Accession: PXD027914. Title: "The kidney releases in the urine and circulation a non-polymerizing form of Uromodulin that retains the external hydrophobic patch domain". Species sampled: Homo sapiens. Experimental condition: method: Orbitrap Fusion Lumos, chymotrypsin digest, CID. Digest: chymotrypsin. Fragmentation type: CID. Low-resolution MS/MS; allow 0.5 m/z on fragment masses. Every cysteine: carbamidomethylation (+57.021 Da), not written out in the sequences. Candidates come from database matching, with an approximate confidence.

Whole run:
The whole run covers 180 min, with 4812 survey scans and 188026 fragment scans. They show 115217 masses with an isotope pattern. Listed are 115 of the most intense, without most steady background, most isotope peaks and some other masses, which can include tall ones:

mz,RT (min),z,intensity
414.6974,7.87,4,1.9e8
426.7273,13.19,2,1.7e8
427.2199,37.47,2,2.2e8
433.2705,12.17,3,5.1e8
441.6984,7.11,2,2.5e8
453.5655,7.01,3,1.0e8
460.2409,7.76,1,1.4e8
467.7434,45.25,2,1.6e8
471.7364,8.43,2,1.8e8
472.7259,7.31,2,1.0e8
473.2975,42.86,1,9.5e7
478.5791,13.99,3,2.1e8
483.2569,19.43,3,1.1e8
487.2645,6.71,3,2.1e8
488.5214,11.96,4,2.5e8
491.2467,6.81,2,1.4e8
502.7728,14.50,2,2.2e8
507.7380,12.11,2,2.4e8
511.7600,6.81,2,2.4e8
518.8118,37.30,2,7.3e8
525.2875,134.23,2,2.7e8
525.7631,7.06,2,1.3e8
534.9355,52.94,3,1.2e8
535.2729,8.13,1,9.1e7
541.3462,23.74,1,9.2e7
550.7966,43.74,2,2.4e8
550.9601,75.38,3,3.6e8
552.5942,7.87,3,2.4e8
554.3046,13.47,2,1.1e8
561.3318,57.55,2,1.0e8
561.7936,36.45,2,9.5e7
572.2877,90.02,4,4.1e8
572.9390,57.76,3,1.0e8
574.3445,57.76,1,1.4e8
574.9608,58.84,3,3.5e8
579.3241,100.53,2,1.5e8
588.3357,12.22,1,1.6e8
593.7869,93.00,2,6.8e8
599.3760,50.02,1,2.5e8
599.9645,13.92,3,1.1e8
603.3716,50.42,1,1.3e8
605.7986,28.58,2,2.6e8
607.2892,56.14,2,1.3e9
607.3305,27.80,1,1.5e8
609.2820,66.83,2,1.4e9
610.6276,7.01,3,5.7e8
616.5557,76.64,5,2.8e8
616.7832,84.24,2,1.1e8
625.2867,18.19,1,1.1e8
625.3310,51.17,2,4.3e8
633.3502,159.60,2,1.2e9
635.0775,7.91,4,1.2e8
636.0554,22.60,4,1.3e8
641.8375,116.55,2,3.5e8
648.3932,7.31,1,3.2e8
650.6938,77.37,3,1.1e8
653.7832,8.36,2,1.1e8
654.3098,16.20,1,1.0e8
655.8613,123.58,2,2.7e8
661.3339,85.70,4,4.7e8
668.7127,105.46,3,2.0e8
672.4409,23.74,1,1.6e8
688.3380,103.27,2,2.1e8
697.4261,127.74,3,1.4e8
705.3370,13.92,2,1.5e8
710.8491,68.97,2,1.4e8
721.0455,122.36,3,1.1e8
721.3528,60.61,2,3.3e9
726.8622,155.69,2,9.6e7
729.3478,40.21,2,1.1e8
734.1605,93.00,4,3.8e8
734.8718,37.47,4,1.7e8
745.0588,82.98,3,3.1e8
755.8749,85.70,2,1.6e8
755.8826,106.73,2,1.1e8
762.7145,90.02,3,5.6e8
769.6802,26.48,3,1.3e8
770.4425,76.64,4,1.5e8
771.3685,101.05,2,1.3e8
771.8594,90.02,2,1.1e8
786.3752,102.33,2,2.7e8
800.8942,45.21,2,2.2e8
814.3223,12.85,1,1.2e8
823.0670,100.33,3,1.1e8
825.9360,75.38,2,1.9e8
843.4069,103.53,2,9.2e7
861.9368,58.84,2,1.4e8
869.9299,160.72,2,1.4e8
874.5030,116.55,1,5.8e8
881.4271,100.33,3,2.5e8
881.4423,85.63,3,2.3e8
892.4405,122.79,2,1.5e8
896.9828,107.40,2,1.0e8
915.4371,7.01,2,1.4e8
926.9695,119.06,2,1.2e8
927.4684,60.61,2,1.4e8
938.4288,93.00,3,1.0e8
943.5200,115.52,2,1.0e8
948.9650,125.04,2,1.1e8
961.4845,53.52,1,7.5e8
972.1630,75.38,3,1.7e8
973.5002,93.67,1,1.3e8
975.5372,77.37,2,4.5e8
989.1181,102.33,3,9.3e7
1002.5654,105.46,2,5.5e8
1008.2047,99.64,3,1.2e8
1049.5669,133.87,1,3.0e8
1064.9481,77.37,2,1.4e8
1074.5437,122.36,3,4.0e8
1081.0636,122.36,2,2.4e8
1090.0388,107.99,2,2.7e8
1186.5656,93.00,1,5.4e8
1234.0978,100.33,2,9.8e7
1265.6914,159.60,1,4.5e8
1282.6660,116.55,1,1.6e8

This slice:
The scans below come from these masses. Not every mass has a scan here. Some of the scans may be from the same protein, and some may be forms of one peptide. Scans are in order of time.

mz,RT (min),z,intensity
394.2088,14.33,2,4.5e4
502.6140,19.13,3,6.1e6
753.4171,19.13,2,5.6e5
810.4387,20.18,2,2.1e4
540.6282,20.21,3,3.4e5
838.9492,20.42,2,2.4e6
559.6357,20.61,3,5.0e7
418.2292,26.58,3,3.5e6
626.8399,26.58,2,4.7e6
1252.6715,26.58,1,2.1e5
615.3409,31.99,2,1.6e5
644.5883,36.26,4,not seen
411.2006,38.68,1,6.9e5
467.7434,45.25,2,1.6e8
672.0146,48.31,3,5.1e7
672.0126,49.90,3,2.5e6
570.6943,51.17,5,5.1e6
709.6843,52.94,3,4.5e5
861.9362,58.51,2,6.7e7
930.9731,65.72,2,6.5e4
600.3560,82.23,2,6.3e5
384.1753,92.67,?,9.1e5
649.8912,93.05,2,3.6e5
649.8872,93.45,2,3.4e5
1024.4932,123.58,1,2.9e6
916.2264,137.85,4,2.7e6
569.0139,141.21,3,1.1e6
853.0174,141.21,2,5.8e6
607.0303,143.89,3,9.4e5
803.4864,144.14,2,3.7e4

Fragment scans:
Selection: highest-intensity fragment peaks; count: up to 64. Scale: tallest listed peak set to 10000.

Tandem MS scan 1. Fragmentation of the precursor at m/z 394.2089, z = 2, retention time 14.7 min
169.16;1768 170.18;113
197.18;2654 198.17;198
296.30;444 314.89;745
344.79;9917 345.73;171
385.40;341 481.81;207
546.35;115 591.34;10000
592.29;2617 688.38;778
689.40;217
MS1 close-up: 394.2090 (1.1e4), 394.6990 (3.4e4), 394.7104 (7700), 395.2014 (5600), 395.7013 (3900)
Call: VPPRDGF
Confidence: strong
Interpreted peaks: 169.16 a2, 197.18 b2, 296.30 y5^2, 344.79 y6^2, 385.40 p-H2O^2, 591.34 y5, 592.29 y5 13C, 688.38 y6, 689.40 y6 13C

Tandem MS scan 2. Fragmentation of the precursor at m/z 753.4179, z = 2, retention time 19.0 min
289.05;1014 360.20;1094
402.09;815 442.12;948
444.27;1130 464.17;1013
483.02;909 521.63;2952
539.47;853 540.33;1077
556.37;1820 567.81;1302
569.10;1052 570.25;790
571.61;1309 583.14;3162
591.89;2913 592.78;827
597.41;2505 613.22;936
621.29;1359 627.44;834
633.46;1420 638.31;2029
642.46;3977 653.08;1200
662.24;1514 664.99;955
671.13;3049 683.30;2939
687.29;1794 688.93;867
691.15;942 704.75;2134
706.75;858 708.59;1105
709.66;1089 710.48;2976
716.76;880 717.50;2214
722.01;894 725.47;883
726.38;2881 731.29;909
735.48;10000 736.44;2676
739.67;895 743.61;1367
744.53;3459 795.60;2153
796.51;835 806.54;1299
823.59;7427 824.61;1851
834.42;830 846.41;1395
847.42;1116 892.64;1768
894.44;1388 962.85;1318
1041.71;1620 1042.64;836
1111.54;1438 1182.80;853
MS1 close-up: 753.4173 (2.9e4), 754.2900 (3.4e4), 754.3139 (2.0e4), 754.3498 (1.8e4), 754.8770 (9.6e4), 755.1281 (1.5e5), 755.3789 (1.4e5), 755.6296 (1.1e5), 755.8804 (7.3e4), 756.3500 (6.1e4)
Call: PRKSKLICQATGF
Confidence: very strong
Interpreted peaks: 597.41 b5, 642.46 b11^2, 671.13 b12^2, 683.30 y6, 710.48 b6, 744.53 p-H2O^2, 795.60 a7, 806.54 b7-NH3, 823.59 b7, 824.61 b7 13C, 1182.80 b10

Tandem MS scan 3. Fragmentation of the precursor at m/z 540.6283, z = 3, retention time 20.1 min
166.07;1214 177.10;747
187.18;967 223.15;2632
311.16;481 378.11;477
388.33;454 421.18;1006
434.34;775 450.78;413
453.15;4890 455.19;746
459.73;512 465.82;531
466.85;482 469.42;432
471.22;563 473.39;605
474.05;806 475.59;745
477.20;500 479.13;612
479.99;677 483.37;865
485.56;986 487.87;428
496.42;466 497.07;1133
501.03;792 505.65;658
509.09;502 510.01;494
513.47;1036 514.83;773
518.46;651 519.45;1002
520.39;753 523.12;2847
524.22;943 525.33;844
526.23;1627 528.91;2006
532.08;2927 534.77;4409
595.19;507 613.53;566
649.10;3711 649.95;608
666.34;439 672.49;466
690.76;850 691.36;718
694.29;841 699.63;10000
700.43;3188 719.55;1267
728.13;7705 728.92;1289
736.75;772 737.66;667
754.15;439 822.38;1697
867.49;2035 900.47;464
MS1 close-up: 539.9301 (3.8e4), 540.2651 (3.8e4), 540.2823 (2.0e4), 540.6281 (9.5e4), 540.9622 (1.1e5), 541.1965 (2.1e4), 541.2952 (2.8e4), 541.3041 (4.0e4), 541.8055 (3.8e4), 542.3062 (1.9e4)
Call: NPRKSKLICQATGF
Confidence: very strong
Interpreted peaks: 166.07 y1, 223.15 y2, 469.42 b8^2, 496.42 b4, 519.45 y9^2, 523.12 y5, 524.22 y5 13C, 534.77 p-H2O^3, 613.53 b10^2, 649.10 b11^2, 694.29 b6-NH3, 699.63 b12^2, 728.13 b13^2

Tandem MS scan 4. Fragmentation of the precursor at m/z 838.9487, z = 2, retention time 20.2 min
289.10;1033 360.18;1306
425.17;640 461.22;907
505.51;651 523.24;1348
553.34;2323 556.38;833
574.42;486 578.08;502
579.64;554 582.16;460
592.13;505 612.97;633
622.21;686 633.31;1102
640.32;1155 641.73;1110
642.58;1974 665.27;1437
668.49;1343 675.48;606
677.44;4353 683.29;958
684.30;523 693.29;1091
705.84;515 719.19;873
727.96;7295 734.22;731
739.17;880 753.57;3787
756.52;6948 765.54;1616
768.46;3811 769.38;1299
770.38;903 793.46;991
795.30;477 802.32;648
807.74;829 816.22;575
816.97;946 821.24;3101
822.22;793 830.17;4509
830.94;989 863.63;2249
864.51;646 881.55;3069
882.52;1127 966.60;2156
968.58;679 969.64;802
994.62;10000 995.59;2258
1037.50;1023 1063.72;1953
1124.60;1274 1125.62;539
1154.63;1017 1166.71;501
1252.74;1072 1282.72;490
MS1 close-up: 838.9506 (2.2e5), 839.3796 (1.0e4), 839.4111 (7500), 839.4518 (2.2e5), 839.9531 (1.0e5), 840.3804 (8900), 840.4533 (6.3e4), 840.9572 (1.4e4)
Relative to scan 3, the neutral mass is about 57.02 Da heavier. The peaks in common include that scan's y5. Moved by the same mass, divided by the ion's charge: scan 3's b4 to 553.34 (b5 here), b11^2 to 677.44 (b12^2 here), b12^2 to 727.96 (b13^2 here), b13^2 to 756.52 (b14^2 here).
Call: GNPRKSKLICQATGF
Confidence: very strong
Interpreted peaks: 425.17 b4, 523.24 y5, 553.34 b5, 622.21 b6-H2O, 640.32 b6, 665.27 y6-H2O, 677.44 b12^2, 683.29 y6, 684.30 y6 13C, 727.96 b13^2, 753.57 y13^2, 756.52 b14^2, 768.46 b7, 769.38 b7 13C, 830.17 p-H2O^2, 863.63 b8-H2O, 881.55 b8, 882.52 b8 13C, 966.60 a9, 994.62 b9, 995.59 b9 13C, 1037.50 y9, 1124.60 y10, 1125.62 y10 13C, 1154.63 b10, 1252.74 y11, 1282.72 b11

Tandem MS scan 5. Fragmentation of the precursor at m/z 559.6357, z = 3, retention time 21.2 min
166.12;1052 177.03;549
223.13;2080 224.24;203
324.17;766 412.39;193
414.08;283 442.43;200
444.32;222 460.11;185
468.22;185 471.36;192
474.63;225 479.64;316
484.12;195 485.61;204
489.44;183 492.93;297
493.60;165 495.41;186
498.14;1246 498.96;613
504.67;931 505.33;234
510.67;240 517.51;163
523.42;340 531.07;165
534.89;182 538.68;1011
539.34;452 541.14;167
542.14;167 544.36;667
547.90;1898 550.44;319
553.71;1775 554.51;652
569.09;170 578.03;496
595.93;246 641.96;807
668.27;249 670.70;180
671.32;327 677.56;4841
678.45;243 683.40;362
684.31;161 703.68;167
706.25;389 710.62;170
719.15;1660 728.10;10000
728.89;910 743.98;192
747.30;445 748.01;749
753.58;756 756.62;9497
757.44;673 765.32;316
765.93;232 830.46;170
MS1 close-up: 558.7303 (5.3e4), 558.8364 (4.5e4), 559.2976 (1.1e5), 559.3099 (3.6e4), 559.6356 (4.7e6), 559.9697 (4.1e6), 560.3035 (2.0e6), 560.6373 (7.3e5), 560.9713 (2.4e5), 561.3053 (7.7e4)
Same neutral mass as scan 4, at another charge. Shared peaks include scan 4's b12^2, b13^2, b14^2, y5, y6 and y13^2.
Call: GNPRKSKLICQATGF
Confidence: very strong
Interpreted peaks: 166.12 y1, 223.13 y2, 324.17 y3, 498.14 b9^2, 504.67 b14^3, 505.33 y5-H2O, 523.42 y5, 578.03 b10^2, 641.96 b11^2, 677.56 b12^2, 683.40 y6, 684.31 y6 13C, 719.15 b13-H2O^2, 728.10 b13^2, 753.58 y13^2, 756.62 b14^2

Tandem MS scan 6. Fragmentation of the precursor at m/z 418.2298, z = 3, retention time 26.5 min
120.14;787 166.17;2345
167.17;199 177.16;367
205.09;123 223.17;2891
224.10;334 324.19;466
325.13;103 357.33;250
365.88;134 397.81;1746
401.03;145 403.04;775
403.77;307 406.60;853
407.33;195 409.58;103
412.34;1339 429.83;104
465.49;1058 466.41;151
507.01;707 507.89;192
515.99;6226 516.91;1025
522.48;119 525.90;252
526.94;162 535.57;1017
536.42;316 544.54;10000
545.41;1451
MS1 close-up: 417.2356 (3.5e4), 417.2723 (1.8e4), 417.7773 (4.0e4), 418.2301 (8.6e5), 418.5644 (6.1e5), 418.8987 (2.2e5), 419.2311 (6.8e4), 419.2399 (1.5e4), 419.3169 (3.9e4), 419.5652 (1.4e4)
Compared with scan 3, this peptide measures about 367.20 Da lighter. Recurring here: scan 3's y1 and y2. Moved by the same mass, divided by the ion's charge: scan 3's b11^2 to 465.49 (b8^2 here), b12^2 to 515.99 (b9^2 here), b13^2 to 544.54 (b10^2 here).
Call: KSKLICQATGF
Confidence: very strong
Interpreted peaks: 120.14 imm F, 166.17 y1, 223.17 y2, 324.19 y3, 412.34 p-H2O^3, 465.49 b8^2, 507.01 b9-H2O^2, 515.99 b9^2, 535.57 b10-H2O^2, 544.54 b10^2

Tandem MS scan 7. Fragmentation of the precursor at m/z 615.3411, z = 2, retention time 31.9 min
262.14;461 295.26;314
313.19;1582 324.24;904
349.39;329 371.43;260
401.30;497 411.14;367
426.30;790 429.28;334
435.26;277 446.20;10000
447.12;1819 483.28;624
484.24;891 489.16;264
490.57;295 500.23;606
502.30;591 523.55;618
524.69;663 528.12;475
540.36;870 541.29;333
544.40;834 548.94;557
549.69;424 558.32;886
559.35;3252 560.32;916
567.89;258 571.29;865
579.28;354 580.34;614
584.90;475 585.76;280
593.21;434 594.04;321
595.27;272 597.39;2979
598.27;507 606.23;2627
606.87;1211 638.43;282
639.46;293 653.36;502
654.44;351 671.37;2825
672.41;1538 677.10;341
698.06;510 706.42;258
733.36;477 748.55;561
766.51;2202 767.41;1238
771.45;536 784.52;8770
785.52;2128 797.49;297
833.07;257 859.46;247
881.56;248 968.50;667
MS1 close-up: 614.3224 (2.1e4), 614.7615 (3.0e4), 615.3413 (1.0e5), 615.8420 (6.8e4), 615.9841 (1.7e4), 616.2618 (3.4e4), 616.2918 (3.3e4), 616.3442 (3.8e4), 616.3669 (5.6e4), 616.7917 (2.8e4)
Call: AATSQVLLPSKD
Confidence: very strong
Interpreted peaks: 262.14 y2, 313.19 b4-H2O, 429.28 y4-NH3, 446.20 y4, 447.12 y4 13C, 544.40 y10^2, 558.32 b6, 559.35 y5, 560.32 y5 13C, 606.23 p-H2O^2, 653.36 b7-H2O, 671.37 b7, 672.41 y6, 766.51 b8-H2O, 771.45 y7, 784.52 b8, 785.52 b8 13C

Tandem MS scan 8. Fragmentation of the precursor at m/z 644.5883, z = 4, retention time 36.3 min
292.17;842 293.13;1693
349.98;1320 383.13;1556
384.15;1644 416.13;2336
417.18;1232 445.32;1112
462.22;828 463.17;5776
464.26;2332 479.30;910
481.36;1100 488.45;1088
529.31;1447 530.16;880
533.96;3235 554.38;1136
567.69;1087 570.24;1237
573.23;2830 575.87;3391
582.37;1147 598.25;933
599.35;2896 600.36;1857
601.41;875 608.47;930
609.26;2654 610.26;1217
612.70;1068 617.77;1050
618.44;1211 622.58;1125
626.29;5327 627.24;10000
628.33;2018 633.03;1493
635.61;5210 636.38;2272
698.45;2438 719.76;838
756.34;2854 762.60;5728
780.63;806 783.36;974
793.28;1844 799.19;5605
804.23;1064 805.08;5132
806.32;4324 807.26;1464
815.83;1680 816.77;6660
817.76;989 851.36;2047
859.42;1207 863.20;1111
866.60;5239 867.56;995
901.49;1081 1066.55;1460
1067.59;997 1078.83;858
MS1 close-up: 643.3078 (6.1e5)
Call: KYKN[Deamidated]NSDISSTRGFPSVLRGGKY
Confidence: weak
Alternatives: KYKNN[Deamidated]SDISSTRGFPSVLRGGKY - weak
Positional isomers that this scan does not fully resolve.
Interpreted peaks (top candidate): 292.17 b2, 293.13 y2-NH3, 533.96 b14^3, 575.87 y16^3, 698.45 b12^2, 719.76 y13^2 or y20^3, 799.19 b22^3, 816.77 y22^3, 851.36 b7, 863.20 y16^2, 1078.83 y20^2

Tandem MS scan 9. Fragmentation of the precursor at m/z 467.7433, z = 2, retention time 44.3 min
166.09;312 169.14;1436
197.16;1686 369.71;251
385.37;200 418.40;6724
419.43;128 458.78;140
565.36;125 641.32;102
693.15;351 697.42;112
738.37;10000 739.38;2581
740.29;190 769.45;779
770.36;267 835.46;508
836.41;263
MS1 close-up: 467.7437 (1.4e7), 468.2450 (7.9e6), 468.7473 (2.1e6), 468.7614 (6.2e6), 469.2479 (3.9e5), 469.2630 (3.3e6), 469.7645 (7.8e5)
Against scan 1, the neutral mass is about 147.07 Da heavier. Shared peaks include that scan's b2. Moved by the same mass, divided by the ion's charge: that scan's y5 to 738.37 (y6 here), y5^2 to 369.71 (y6^2 here), y6 to 835.46 (y7 here), y6^2 to 418.40 (y7^2 here).
Call: VPPRDGFF
Confidence: very strong
Interpreted peaks: 166.09 y1, 169.14 a2, 197.16 b2, 369.71 y6^2, 385.37 b7^2, 418.40 y7^2, 565.36 b5, 641.32 y5, 738.37 y6, 739.38 y6 13C, 769.45 b7, 770.36 b7 13C, 835.46 y7, 836.41 y7 13C

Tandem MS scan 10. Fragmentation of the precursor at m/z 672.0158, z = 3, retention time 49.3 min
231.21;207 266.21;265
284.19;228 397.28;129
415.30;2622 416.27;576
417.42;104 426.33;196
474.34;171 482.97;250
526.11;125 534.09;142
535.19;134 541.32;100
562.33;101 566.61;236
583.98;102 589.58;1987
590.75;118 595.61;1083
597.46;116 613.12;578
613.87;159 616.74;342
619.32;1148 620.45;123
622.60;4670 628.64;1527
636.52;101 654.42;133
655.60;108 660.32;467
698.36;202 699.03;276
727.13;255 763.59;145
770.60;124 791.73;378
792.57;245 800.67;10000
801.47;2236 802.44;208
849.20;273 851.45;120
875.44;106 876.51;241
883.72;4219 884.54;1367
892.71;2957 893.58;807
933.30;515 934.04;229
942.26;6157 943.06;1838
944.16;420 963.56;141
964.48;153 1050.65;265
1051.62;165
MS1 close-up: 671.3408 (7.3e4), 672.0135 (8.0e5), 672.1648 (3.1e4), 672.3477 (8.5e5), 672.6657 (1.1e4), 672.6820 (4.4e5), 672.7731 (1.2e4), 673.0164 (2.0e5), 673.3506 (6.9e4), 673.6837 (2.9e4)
Call: KYKN[Deamidated]NSDISSTRGFPSVL
Confidence: weak
Alternatives: KYKNN[Deamidated]SDISSTRGFPSVL - very weak
Positional isomers that this scan does not fully resolve.
Interpreted peaks (top candidate): 231.21 y2, 415.30 y4, 416.27 y4 13C, 589.58 b16-H2O^3, 595.61 b16^3, 619.32 y6, 620.45 y6 13C, 628.64 b17^3, 698.36 b12^2, 727.13 b13^2, 800.67 b14^2, 849.20 b15^2, 876.51 y8, 883.72 b16-H2O^2, 892.71 b16^2, 942.26 b17^2, 1050.65 y10

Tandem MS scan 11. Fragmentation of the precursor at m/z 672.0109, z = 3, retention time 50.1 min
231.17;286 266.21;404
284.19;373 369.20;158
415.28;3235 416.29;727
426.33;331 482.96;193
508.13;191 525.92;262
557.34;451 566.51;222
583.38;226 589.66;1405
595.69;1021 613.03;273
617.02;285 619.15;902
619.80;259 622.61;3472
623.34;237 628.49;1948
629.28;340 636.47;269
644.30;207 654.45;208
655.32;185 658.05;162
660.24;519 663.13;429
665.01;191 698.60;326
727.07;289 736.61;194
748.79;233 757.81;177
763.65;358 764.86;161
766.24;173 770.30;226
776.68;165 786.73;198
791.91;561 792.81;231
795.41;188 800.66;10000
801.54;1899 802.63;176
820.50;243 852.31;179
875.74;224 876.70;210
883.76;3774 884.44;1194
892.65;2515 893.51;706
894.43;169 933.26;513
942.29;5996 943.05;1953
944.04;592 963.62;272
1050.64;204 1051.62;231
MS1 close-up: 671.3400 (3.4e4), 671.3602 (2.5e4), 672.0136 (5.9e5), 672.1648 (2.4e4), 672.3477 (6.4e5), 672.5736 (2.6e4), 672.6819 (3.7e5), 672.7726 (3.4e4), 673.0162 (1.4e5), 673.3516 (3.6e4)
Call: KYKN[Deamidated]NSDISSTRGFPSVL
Confidence: weak
Alternatives: KYKNN[Deamidated]SDISSTRGFPSVL - weak
Positional isomers that this scan does not fully resolve.
Interpreted peaks (top candidate): 231.17 y2, 415.28 y4, 416.29 y4 13C, 426.33 b7^2, 525.92 y10^2, 589.66 b16-H2O^3 or b16-NH3^3, 595.69 b16^3, 619.15 y6, 628.49 b17^3, 698.60 b12^2, 727.07 b13^2, 800.66 b14^2, 883.76 b16-H2O^2, 892.65 b16^2, 942.29 b17^2, 963.62 y9, 1050.64 y10, 1051.62 b9

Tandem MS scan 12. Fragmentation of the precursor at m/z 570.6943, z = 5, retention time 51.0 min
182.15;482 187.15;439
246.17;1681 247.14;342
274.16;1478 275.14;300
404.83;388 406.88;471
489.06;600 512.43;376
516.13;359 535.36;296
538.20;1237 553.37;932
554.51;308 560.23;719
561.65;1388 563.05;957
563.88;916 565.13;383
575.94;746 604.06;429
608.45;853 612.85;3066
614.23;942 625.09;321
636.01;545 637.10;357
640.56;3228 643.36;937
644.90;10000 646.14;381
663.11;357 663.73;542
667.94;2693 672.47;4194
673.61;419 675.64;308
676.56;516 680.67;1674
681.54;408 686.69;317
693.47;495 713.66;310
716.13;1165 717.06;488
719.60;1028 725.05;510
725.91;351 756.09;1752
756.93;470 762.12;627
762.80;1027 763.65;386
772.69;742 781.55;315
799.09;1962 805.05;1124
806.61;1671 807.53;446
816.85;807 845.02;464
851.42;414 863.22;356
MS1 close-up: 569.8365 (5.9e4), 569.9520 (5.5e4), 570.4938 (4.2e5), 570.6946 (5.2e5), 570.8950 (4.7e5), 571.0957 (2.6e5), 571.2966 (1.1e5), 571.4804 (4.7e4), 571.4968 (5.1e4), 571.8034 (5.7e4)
Call: SWKYKN[Deamidated]NSDISSTRGFPSVLRGGKY via the M+1 peak
Confidence: weak
Alternatives: SWKYKNN[Deamidated]SDISSTRGFPSVLRGGKY via the M+1 peak - weak
Interpreted peaks (top candidate): 182.15 y1, 246.17 a2, 274.16 b2, 538.20 y15^3, 565.13 b4, 614.23 y17^3, 643.36 y18^3, 762.80 y14^2, 806.61 y15^2

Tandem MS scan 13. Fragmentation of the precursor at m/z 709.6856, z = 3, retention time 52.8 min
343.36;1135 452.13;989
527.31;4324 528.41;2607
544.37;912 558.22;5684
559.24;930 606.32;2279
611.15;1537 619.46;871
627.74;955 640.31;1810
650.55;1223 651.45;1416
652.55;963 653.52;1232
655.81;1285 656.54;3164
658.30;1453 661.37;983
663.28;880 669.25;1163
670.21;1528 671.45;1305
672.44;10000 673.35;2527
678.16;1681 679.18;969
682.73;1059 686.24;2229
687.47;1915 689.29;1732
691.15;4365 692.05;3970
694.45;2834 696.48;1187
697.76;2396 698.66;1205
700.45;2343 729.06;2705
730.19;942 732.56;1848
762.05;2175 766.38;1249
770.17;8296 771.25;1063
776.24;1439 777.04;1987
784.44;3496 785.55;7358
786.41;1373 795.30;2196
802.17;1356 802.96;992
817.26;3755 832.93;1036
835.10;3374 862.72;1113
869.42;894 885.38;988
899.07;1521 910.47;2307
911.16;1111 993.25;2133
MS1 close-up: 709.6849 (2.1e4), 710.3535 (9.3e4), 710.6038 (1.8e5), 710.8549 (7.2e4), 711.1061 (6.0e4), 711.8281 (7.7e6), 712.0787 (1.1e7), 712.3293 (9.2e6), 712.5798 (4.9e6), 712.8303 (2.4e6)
Call: AATSQVLLPSKDVMQGTDEH
Confidence: very strong
Interpreted peaks: 558.22 y5 or b6, 606.32 b12^2, 655.81 b13^2, 669.25 y6-NH3, 672.44 y12^2, 686.24 y6, 729.06 y13^2, 766.38 b8-H2O, 784.44 b8, 785.55 y14^2 or b15^2, 817.26 y7, 835.10 y15^2, 899.07 y16^2, 993.25 y18^2

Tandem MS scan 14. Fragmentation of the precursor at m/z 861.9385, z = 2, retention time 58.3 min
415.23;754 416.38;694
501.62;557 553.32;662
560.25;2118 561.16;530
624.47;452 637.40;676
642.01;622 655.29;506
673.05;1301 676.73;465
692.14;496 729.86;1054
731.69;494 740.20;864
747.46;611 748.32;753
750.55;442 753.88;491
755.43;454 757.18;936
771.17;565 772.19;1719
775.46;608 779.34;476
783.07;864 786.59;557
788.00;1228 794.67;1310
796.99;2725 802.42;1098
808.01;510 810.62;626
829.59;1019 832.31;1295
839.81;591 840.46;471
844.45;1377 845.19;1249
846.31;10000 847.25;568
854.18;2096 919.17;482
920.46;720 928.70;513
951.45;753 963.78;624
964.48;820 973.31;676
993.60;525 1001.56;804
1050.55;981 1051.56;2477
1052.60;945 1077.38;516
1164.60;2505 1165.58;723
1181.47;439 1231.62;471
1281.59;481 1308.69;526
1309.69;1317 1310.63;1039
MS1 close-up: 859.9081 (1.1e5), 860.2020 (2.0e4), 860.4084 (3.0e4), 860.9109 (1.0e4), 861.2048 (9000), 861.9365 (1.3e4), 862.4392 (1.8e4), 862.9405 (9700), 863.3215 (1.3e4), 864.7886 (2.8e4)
Call: KN[Deamidated]NSDISSTRGFPSVL
Confidence: weak
Alternatives: KNN[Deamidated]SDISSTRGFPSVL - very weak
Positional isomers that this scan does not fully resolve.
Interpreted peaks (top candidate): 415.23 y4, 560.25 b5, 561.16 b5 13C, 655.29 b6-H2O, 775.46 y7, 920.46 a9, 1050.55 y10, 1308.69 b12

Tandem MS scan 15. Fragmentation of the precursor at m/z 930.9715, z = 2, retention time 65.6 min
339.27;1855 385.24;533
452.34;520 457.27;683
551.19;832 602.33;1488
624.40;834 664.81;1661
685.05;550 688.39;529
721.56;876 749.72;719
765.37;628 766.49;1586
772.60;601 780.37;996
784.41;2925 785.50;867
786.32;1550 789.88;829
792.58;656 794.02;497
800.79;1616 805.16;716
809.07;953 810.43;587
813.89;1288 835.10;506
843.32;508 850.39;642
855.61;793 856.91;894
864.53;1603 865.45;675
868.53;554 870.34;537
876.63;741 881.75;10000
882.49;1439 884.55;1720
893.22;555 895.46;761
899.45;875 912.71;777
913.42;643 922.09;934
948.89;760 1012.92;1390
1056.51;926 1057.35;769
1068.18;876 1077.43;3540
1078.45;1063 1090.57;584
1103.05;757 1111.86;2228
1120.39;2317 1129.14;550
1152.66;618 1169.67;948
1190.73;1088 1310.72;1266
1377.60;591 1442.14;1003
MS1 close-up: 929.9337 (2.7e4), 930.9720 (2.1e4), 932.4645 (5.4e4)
Compared with scan 7, this peptide measures about 631.26 Da heavier. Shared peaks include scan 7's b8. Moved by the same mass: scan 7's y4 to 1077.43 (y10 here), y5 to 1190.73 (y11 here).
Call: AATSQVLLPSKDVMQGTD
Confidence: very strong
Interpreted peaks: 551.19 y5, 721.56 b14^2, 765.37 y7, 766.49 b8-H2O, 784.41 b8, 785.50 b8 13C, 864.53 b9-NH3 or b17^2, 881.75 b9, 895.46 y17^2, 922.09 p-H2O^2, 1077.43 y10, 1078.45 y10 13C, 1190.73 y11, 1310.72 b13

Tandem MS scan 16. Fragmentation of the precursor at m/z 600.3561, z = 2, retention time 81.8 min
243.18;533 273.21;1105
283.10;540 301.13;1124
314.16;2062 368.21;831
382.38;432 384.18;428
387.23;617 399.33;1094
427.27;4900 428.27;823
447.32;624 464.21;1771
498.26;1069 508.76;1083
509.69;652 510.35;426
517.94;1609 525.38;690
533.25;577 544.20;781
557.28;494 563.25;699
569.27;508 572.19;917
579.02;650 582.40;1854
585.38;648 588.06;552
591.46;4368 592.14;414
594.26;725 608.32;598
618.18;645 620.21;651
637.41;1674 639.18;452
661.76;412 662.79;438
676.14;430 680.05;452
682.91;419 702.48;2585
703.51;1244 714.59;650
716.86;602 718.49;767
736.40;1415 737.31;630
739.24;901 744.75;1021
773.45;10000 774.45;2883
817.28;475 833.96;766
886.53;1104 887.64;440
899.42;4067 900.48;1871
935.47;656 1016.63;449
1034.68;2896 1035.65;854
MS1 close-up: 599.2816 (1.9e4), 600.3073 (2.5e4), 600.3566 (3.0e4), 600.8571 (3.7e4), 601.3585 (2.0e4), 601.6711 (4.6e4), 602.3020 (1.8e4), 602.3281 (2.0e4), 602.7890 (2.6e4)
Call: IAELPPKVSVF
Confidence: very strong
Interpreted peaks: 314.16 b3, 387.23 y7^2, 399.33 a4, 427.27 b4, 428.27 b4 13C, 508.76 y9^2 or b10-H2O^2, 517.94 b10^2, 591.46 p-H2O^2, 773.45 y7, 774.45 y7 13C, 886.53 y8, 887.64 y8 13C, 935.47 b9, 1016.63 b10-H2O, 1034.68 b10, 1035.65 b10 13C

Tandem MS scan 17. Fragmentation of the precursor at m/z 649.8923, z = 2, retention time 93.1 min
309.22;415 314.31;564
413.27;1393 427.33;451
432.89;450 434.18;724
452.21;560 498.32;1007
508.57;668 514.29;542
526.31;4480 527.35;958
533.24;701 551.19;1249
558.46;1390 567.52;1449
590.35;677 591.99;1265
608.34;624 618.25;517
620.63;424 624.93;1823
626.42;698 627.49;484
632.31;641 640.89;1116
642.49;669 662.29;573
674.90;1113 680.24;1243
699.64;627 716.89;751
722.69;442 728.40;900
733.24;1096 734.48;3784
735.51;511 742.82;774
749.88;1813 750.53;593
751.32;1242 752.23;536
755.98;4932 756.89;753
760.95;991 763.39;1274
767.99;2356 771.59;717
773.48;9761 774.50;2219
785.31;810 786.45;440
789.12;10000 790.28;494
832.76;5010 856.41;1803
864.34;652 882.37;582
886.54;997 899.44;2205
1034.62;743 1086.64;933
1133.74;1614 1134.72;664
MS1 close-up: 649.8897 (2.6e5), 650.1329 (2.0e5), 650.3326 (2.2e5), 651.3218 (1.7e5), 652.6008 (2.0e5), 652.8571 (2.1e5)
Against scan 16, this peptide measures about 99.07 Da heavier. Shared peaks include scan 16's y7 and y8. Shifted by that mass, divided by the ion's charge: that scan's b3 to 413.27 (b4 here), b4 to 526.31 (b5 here), b9 to 1034.62 (b10 here), b10 to 1133.74 (b11 here), b10^2 to 567.52 (b11^2 here).
Call: VIAELPPKVSVF
Confidence: very strong
Interpreted peaks: 413.27 b4, 498.32 a5, 526.31 b5, 527.35 b5 13C, 567.52 b11^2, 640.89 p-H2O^2, 773.48 y7, 774.50 y7 13C, 886.54 y8, 1034.62 b10, 1086.64 y10, 1133.74 b11, 1134.72 b11 13C

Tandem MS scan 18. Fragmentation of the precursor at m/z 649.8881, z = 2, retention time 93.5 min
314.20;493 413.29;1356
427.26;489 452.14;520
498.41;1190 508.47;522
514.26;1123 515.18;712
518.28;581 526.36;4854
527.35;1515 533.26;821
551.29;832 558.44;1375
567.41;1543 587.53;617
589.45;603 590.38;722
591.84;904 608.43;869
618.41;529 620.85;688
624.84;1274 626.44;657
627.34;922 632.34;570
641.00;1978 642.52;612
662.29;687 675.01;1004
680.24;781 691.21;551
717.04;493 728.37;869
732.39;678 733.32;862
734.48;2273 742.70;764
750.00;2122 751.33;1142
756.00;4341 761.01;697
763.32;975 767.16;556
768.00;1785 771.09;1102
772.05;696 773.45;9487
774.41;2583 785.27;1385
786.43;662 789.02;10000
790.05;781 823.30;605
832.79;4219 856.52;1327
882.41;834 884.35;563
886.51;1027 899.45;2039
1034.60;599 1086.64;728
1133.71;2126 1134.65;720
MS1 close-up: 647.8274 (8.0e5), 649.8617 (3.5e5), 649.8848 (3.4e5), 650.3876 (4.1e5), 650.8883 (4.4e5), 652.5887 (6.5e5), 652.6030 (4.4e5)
The same precursor as scan 17 and at about the same time. Recurring here: that scan's b4, b5, b10, b11, b11^2, y7, y8 and y10.
Call: VIAELPPKVSVF
Confidence: very strong
Interpreted peaks: 413.29 b4, 498.41 a5, 526.36 b5, 527.35 b5 13C, 567.41 b11^2, 641.00 p-H2O^2, 773.45 y7, 774.41 y7 13C, 886.51 y8, 1034.60 b10, 1086.64 y10, 1133.71 b11, 1134.65 b11 13C

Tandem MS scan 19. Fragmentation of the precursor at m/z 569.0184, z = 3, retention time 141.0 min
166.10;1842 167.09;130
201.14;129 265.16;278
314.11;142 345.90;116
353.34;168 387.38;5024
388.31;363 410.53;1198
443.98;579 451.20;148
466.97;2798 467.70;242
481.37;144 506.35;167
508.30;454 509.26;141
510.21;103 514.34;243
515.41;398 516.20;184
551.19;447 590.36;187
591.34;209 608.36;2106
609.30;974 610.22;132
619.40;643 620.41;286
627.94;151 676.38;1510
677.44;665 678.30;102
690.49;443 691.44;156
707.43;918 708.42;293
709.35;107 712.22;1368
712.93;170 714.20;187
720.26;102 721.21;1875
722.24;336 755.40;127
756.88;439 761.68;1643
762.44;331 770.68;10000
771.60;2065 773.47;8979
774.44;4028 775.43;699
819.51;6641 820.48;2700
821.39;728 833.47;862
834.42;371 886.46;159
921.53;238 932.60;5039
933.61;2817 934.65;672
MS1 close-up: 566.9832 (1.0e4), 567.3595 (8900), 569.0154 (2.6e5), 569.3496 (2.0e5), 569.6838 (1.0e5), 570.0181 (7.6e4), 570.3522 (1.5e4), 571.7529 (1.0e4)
Compared with scan 17, the neutral mass is about 406.26 Da heavier. The peaks in common include that scan's y7. Shifted by that mass, divided by the ion's charge: that scan's b4 to 819.51 (b8 here), b5 to 932.60 (b9 here), b11^2 to 770.68 (b15^2 here).
Call: VPLPVIAELPPKVSVF
Confidence: strong
Interpreted peaks: 166.10 y1, 265.16 y2, 387.38 y7^2, 410.53 b8^2, 443.98 y8^2, 466.97 b9^2, 508.30 y9^2, 515.41 b10^2, 619.40 b6, 620.41 b6 13C, 676.38 y6, 690.49 b7, 691.44 b7 13C, 712.22 b14-H2O^2, 721.21 b14^2, 761.68 b15-H2O^2, 770.68 b15^2, 773.47 y7, 774.44 y7 13C, 819.51 b8, 820.48 b8 13C, 932.60 b9, 933.61 b9 13C

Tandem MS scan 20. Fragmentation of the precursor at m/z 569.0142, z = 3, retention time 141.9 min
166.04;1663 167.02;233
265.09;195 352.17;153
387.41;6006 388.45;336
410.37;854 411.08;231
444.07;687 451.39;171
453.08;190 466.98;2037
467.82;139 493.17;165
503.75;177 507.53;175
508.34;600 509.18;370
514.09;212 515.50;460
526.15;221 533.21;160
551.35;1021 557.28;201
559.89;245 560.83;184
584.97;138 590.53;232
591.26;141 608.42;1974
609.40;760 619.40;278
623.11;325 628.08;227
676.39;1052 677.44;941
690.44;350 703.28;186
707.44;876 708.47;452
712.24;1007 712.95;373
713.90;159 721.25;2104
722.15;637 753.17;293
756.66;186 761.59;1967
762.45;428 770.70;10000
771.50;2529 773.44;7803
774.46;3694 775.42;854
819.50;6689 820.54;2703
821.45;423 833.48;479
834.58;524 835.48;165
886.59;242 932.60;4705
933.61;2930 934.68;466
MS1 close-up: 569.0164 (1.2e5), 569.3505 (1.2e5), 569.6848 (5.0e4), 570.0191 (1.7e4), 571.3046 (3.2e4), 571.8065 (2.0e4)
Same precursor as scan 19. The peaks in common include that scan's b10^2, b14^2, b15^2, y1, y6, y7, y7^2 and y9^2.
Call: VPLPVIAELPPKVSVF
Confidence: very strong
Interpreted peaks: 166.04 y1, 387.41 y7^2, 410.37 b8^2, 466.98 b9^2, 508.34 y9^2, 515.50 b10^2, 619.40 b6, 628.08 b12^2, 676.39 y6, 690.44 b7, 712.24 b14-H2O^2 or b14-NH3^2, 721.25 b14^2, 761.59 b15-H2O^2, 770.70 b15^2, 773.44 y7, 774.46 y7 13C, 819.50 b8, 820.54 b8 13C, 886.59 y8, 932.60 b9, 933.61 b9 13C

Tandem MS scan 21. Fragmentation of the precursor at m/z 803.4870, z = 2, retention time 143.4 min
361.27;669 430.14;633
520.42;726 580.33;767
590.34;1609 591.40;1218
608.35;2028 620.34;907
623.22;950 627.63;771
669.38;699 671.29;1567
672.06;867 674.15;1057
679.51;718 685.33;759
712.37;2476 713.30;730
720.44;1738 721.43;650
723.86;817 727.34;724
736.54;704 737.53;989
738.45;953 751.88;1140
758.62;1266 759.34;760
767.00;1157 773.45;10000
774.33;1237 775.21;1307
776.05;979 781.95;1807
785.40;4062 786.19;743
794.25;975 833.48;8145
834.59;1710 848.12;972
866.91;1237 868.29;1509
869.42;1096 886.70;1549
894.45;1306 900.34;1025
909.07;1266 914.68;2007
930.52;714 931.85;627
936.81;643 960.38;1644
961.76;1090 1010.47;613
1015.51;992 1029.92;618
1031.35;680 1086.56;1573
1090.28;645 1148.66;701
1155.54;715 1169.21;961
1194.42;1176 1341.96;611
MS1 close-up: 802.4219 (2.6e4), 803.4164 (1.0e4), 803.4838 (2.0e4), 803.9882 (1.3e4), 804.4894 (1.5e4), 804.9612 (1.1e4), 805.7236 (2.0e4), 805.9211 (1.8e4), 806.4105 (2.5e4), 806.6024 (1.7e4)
Against scan 20, the neutral mass is about 99.06 Da lighter. The peaks in common include that scan's y7. Moved by the same mass: scan 20's b6 to 520.42 (b5 here), b7 to 591.40 (b6 here), b8 to 720.44 (b7 here), b9 to 833.48 (b8 here).
Call: PLPVIAELPPKVSVF
Confidence: very strong
Interpreted peaks: 520.42 b5, 591.40 b6, 720.44 b7, 721.43 b7 13C, 773.45 y7, 774.33 y7 13C, 833.48 b8, 834.59 b8 13C, 930.52 b9, 1015.51 y9, 1086.56 y10, 1341.96 b13

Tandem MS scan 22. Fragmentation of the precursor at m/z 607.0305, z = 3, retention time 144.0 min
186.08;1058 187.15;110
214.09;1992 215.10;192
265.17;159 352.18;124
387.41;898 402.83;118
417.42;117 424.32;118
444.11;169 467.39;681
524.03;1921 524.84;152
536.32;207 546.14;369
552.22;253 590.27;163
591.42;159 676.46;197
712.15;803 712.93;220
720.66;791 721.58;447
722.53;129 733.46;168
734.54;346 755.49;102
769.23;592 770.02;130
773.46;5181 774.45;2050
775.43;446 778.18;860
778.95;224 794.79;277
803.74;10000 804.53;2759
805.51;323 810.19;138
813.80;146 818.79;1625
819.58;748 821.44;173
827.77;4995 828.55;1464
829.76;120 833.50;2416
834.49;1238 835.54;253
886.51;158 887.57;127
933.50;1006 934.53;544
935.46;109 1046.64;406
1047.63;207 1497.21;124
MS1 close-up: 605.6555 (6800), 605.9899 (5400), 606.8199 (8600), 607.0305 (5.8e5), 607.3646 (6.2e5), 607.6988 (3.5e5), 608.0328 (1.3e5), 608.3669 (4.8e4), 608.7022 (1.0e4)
Compared with scan 19, the neutral mass is about 114.04 Da heavier. Recurring here: scan 19's y2, y7 and y7^2. Shifted by that mass, divided by the ion's charge: that scan's b6 to 733.46 (b7 here), b8 to 933.50 (b9 here), b8^2 to 467.39 (b9^2 here), b9 to 1046.64 (b10 here), b9^2 to 524.03 (b10^2 here).
Call: NVPLPVIAELPPKVSVF
Confidence: very strong
Interpreted peaks: 186.08 a2, 214.09 b2, 265.17 y2, 352.18 y3, 387.41 y7^2, 467.39 b9^2, 524.03 b10^2, 733.46 b7, 734.54 b14^2, 773.46 y7, 774.45 y7 13C, 778.18 b15^2, 803.74 y15^2, 818.79 b16-H2O^2, 827.77 b16^2, 886.51 y8, 933.50 b9, 934.53 b9 13C, 1046.64 b10, 1047.63 b10 13C

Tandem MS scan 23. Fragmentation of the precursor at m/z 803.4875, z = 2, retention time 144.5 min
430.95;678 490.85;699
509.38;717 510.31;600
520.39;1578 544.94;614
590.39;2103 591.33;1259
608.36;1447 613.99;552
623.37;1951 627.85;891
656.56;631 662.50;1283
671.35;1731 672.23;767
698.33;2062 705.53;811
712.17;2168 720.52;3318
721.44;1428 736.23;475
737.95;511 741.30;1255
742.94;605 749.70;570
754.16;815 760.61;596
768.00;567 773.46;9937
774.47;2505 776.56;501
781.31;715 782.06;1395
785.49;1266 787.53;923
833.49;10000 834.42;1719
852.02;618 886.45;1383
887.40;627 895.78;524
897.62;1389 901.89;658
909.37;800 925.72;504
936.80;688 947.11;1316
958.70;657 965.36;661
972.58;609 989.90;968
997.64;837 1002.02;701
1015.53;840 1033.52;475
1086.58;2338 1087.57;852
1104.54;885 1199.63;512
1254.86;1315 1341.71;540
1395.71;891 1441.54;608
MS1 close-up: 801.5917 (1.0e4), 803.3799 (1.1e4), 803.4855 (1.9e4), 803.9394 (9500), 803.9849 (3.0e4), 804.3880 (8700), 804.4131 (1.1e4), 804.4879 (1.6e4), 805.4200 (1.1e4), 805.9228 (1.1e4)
The same precursor as scan 21. Shared peaks include scan 21's b5, b7, b8, b13, y7, y9 and y10.
Call: PLPVIAELPPKVSVF
Confidence: very strong
Interpreted peaks: 520.39 b5, 627.85 b12^2, 698.33 y13^2, 720.52 b7, 721.44 b7 13C, 773.46 y7, 774.47 y7 13C, 833.49 b8, 834.42 b8 13C, 886.45 y8, 887.40 y8 13C, 997.64 y9-H2O, 1015.53 y9, 1086.58 y10, 1087.57 y10 13C, 1199.63 y11, 1254.86 b12, 1341.71 b13, 1395.71 y13

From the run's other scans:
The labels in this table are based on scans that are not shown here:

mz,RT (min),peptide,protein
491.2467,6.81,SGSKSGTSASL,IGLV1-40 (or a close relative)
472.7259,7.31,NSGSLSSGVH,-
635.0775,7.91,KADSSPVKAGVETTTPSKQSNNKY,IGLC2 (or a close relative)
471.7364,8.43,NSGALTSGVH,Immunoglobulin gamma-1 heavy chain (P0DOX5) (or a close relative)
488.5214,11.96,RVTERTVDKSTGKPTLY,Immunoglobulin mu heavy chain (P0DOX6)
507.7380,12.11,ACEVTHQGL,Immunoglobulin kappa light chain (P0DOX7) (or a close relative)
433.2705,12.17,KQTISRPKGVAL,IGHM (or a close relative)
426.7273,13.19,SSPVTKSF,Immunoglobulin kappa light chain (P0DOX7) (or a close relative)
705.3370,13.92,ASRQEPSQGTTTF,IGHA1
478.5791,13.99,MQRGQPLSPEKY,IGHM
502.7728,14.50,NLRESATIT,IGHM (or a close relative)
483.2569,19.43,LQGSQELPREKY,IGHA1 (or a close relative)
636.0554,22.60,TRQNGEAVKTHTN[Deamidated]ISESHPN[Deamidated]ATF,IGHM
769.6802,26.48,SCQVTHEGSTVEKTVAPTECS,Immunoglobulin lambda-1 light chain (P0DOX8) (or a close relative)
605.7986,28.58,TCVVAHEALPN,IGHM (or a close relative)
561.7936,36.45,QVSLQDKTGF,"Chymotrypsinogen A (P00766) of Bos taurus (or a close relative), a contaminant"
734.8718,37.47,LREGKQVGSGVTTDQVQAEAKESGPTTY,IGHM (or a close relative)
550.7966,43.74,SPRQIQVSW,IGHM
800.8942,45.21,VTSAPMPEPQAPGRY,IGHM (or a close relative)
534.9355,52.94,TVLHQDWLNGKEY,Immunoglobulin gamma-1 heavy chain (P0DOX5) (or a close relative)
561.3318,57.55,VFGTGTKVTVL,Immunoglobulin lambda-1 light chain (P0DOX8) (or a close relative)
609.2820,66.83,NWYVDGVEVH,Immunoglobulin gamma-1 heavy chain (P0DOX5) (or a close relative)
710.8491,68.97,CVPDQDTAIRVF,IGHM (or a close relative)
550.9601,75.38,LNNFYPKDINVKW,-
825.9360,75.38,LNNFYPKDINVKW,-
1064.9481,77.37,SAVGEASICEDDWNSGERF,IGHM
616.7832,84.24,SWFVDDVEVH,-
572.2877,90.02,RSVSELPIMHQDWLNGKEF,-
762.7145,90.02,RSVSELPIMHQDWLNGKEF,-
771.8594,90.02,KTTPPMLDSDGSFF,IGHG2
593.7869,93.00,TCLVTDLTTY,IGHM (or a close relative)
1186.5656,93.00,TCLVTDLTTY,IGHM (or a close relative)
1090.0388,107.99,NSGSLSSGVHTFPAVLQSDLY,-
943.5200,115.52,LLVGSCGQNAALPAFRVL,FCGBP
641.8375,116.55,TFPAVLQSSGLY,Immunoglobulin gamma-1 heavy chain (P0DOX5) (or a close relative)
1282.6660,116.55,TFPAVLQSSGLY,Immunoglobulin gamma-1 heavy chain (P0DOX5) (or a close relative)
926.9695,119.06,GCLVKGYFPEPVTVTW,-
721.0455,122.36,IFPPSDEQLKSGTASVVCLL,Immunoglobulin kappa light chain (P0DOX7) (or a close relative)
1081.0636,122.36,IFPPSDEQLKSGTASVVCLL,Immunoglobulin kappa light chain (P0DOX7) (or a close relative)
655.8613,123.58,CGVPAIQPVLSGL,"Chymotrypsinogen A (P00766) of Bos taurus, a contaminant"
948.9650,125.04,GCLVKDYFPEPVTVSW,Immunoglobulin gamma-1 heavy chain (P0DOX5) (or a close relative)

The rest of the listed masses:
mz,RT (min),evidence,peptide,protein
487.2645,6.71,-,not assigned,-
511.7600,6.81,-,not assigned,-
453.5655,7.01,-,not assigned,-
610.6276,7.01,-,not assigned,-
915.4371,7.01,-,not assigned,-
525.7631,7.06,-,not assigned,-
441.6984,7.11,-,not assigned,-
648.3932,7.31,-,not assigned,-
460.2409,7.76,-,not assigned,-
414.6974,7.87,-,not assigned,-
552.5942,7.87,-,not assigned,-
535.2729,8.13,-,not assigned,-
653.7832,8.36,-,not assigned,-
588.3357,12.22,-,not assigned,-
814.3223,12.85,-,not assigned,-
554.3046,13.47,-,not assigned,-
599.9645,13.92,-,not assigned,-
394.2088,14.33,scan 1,VPPRDGF,IGHM (or a close relative)
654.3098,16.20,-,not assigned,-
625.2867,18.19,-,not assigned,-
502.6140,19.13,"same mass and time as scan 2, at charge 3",PRKSKLICQATGF,IGHM (or a close relative)
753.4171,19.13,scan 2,PRKSKLICQATGF,IGHM (or a close relative)
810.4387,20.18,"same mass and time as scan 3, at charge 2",NPRKSKLICQATGF,IGHM (or a close relative)
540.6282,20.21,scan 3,NPRKSKLICQATGF,IGHM (or a close relative)
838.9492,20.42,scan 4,GNPRKSKLICQATGF,IGHM (or a close relative)
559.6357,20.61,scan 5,GNPRKSKLICQATGF,IGHM (or a close relative)
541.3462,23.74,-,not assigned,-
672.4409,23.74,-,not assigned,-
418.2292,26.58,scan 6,KSKLICQATGF,IGHM (or a close relative)
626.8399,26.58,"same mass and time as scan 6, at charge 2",KSKLICQATGF,IGHM (or a close relative)
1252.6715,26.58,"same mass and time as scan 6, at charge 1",KSKLICQATGF,IGHM (or a close relative)
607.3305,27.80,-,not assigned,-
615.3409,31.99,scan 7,AATSQVLLPSKD,IGHM (or a close relative)
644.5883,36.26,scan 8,KYKN[Deamidated]NSDISSTRGFPSVLRGGKY (site uncertain),IGHM
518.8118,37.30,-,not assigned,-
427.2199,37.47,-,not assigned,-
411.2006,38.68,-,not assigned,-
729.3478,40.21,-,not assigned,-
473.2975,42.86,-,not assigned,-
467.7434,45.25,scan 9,VPPRDGFF,IGHM (or a close relative)
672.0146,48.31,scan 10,KYKN[Deamidated]NSDISSTRGFPSVL (site uncertain),IGHM
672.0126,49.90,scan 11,KYKN[Deamidated]NSDISSTRGFPSVL (site uncertain),IGHM
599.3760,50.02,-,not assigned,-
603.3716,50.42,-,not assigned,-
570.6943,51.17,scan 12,SWKYKN[Deamidated]NSDISSTRGFPSVLRGGKY via the M+1 peak (uncertain),IGHM
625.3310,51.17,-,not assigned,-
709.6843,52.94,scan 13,AATSQVLLPSKDVMQGTDEH,IGHM (or a close relative)
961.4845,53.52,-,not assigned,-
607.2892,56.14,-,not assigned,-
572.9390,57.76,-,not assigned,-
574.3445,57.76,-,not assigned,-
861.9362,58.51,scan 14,KN[Deamidated]NSDISSTRGFPSVL (uncertain),"IGHM, if the peptide is right"
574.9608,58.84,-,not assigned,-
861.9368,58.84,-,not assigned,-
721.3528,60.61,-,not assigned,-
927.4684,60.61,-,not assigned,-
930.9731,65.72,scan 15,AATSQVLLPSKDVMQGTD,IGHM (or a close relative)
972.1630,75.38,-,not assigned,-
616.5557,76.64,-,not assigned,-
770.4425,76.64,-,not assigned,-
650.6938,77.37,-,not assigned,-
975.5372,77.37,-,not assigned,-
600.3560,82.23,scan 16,IAELPPKVSVF,IGHM (or a close relative)
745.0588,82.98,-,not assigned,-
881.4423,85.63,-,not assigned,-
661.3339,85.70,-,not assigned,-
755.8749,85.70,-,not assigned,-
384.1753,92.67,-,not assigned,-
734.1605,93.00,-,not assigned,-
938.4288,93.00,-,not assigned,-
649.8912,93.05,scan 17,VIAELPPKVSVF,IGHM (or a close relative)
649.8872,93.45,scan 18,VIAELPPKVSVF,IGHM (or a close relative)
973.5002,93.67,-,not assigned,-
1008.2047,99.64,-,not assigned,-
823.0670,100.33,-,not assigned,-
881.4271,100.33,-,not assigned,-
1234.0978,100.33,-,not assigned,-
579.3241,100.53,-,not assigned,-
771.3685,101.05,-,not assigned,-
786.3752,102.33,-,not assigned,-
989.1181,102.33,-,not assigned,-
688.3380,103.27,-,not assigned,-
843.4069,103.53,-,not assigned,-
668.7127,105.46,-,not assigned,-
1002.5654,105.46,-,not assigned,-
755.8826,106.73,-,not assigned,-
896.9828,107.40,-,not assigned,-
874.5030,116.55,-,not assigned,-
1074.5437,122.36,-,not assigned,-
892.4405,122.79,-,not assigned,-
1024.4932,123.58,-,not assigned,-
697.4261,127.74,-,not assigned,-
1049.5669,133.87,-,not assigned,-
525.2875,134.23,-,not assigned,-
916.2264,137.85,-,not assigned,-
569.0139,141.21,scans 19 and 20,VPLPVIAELPPKVSVF,IGHM (or a close relative)
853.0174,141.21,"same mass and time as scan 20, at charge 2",VPLPVIAELPPKVSVF,IGHM (or a close relative)
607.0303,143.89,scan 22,NVPLPVIAELPPKVSVF,IGHM (or a close relative)
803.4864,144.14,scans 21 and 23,PLPVIAELPPKVSVF,IGHM (or a close relative)
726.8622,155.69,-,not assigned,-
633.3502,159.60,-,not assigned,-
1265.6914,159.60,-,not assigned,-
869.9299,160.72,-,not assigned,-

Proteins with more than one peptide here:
- Scans 1, 2, 3, 4, 5, 6, 7, 8, 9, 10, 11, 12, 13, 15, 16, 17, 18, 19, 20, 21, 22 and 23: 17 peptides of Immunoglobulin heavy constant mu (IGHM, P01871). These scans cover residues 41-85 and 100-139 of its 474 residues. 14 of the peptides could also come from a close relative. Scan 14 may belong here too.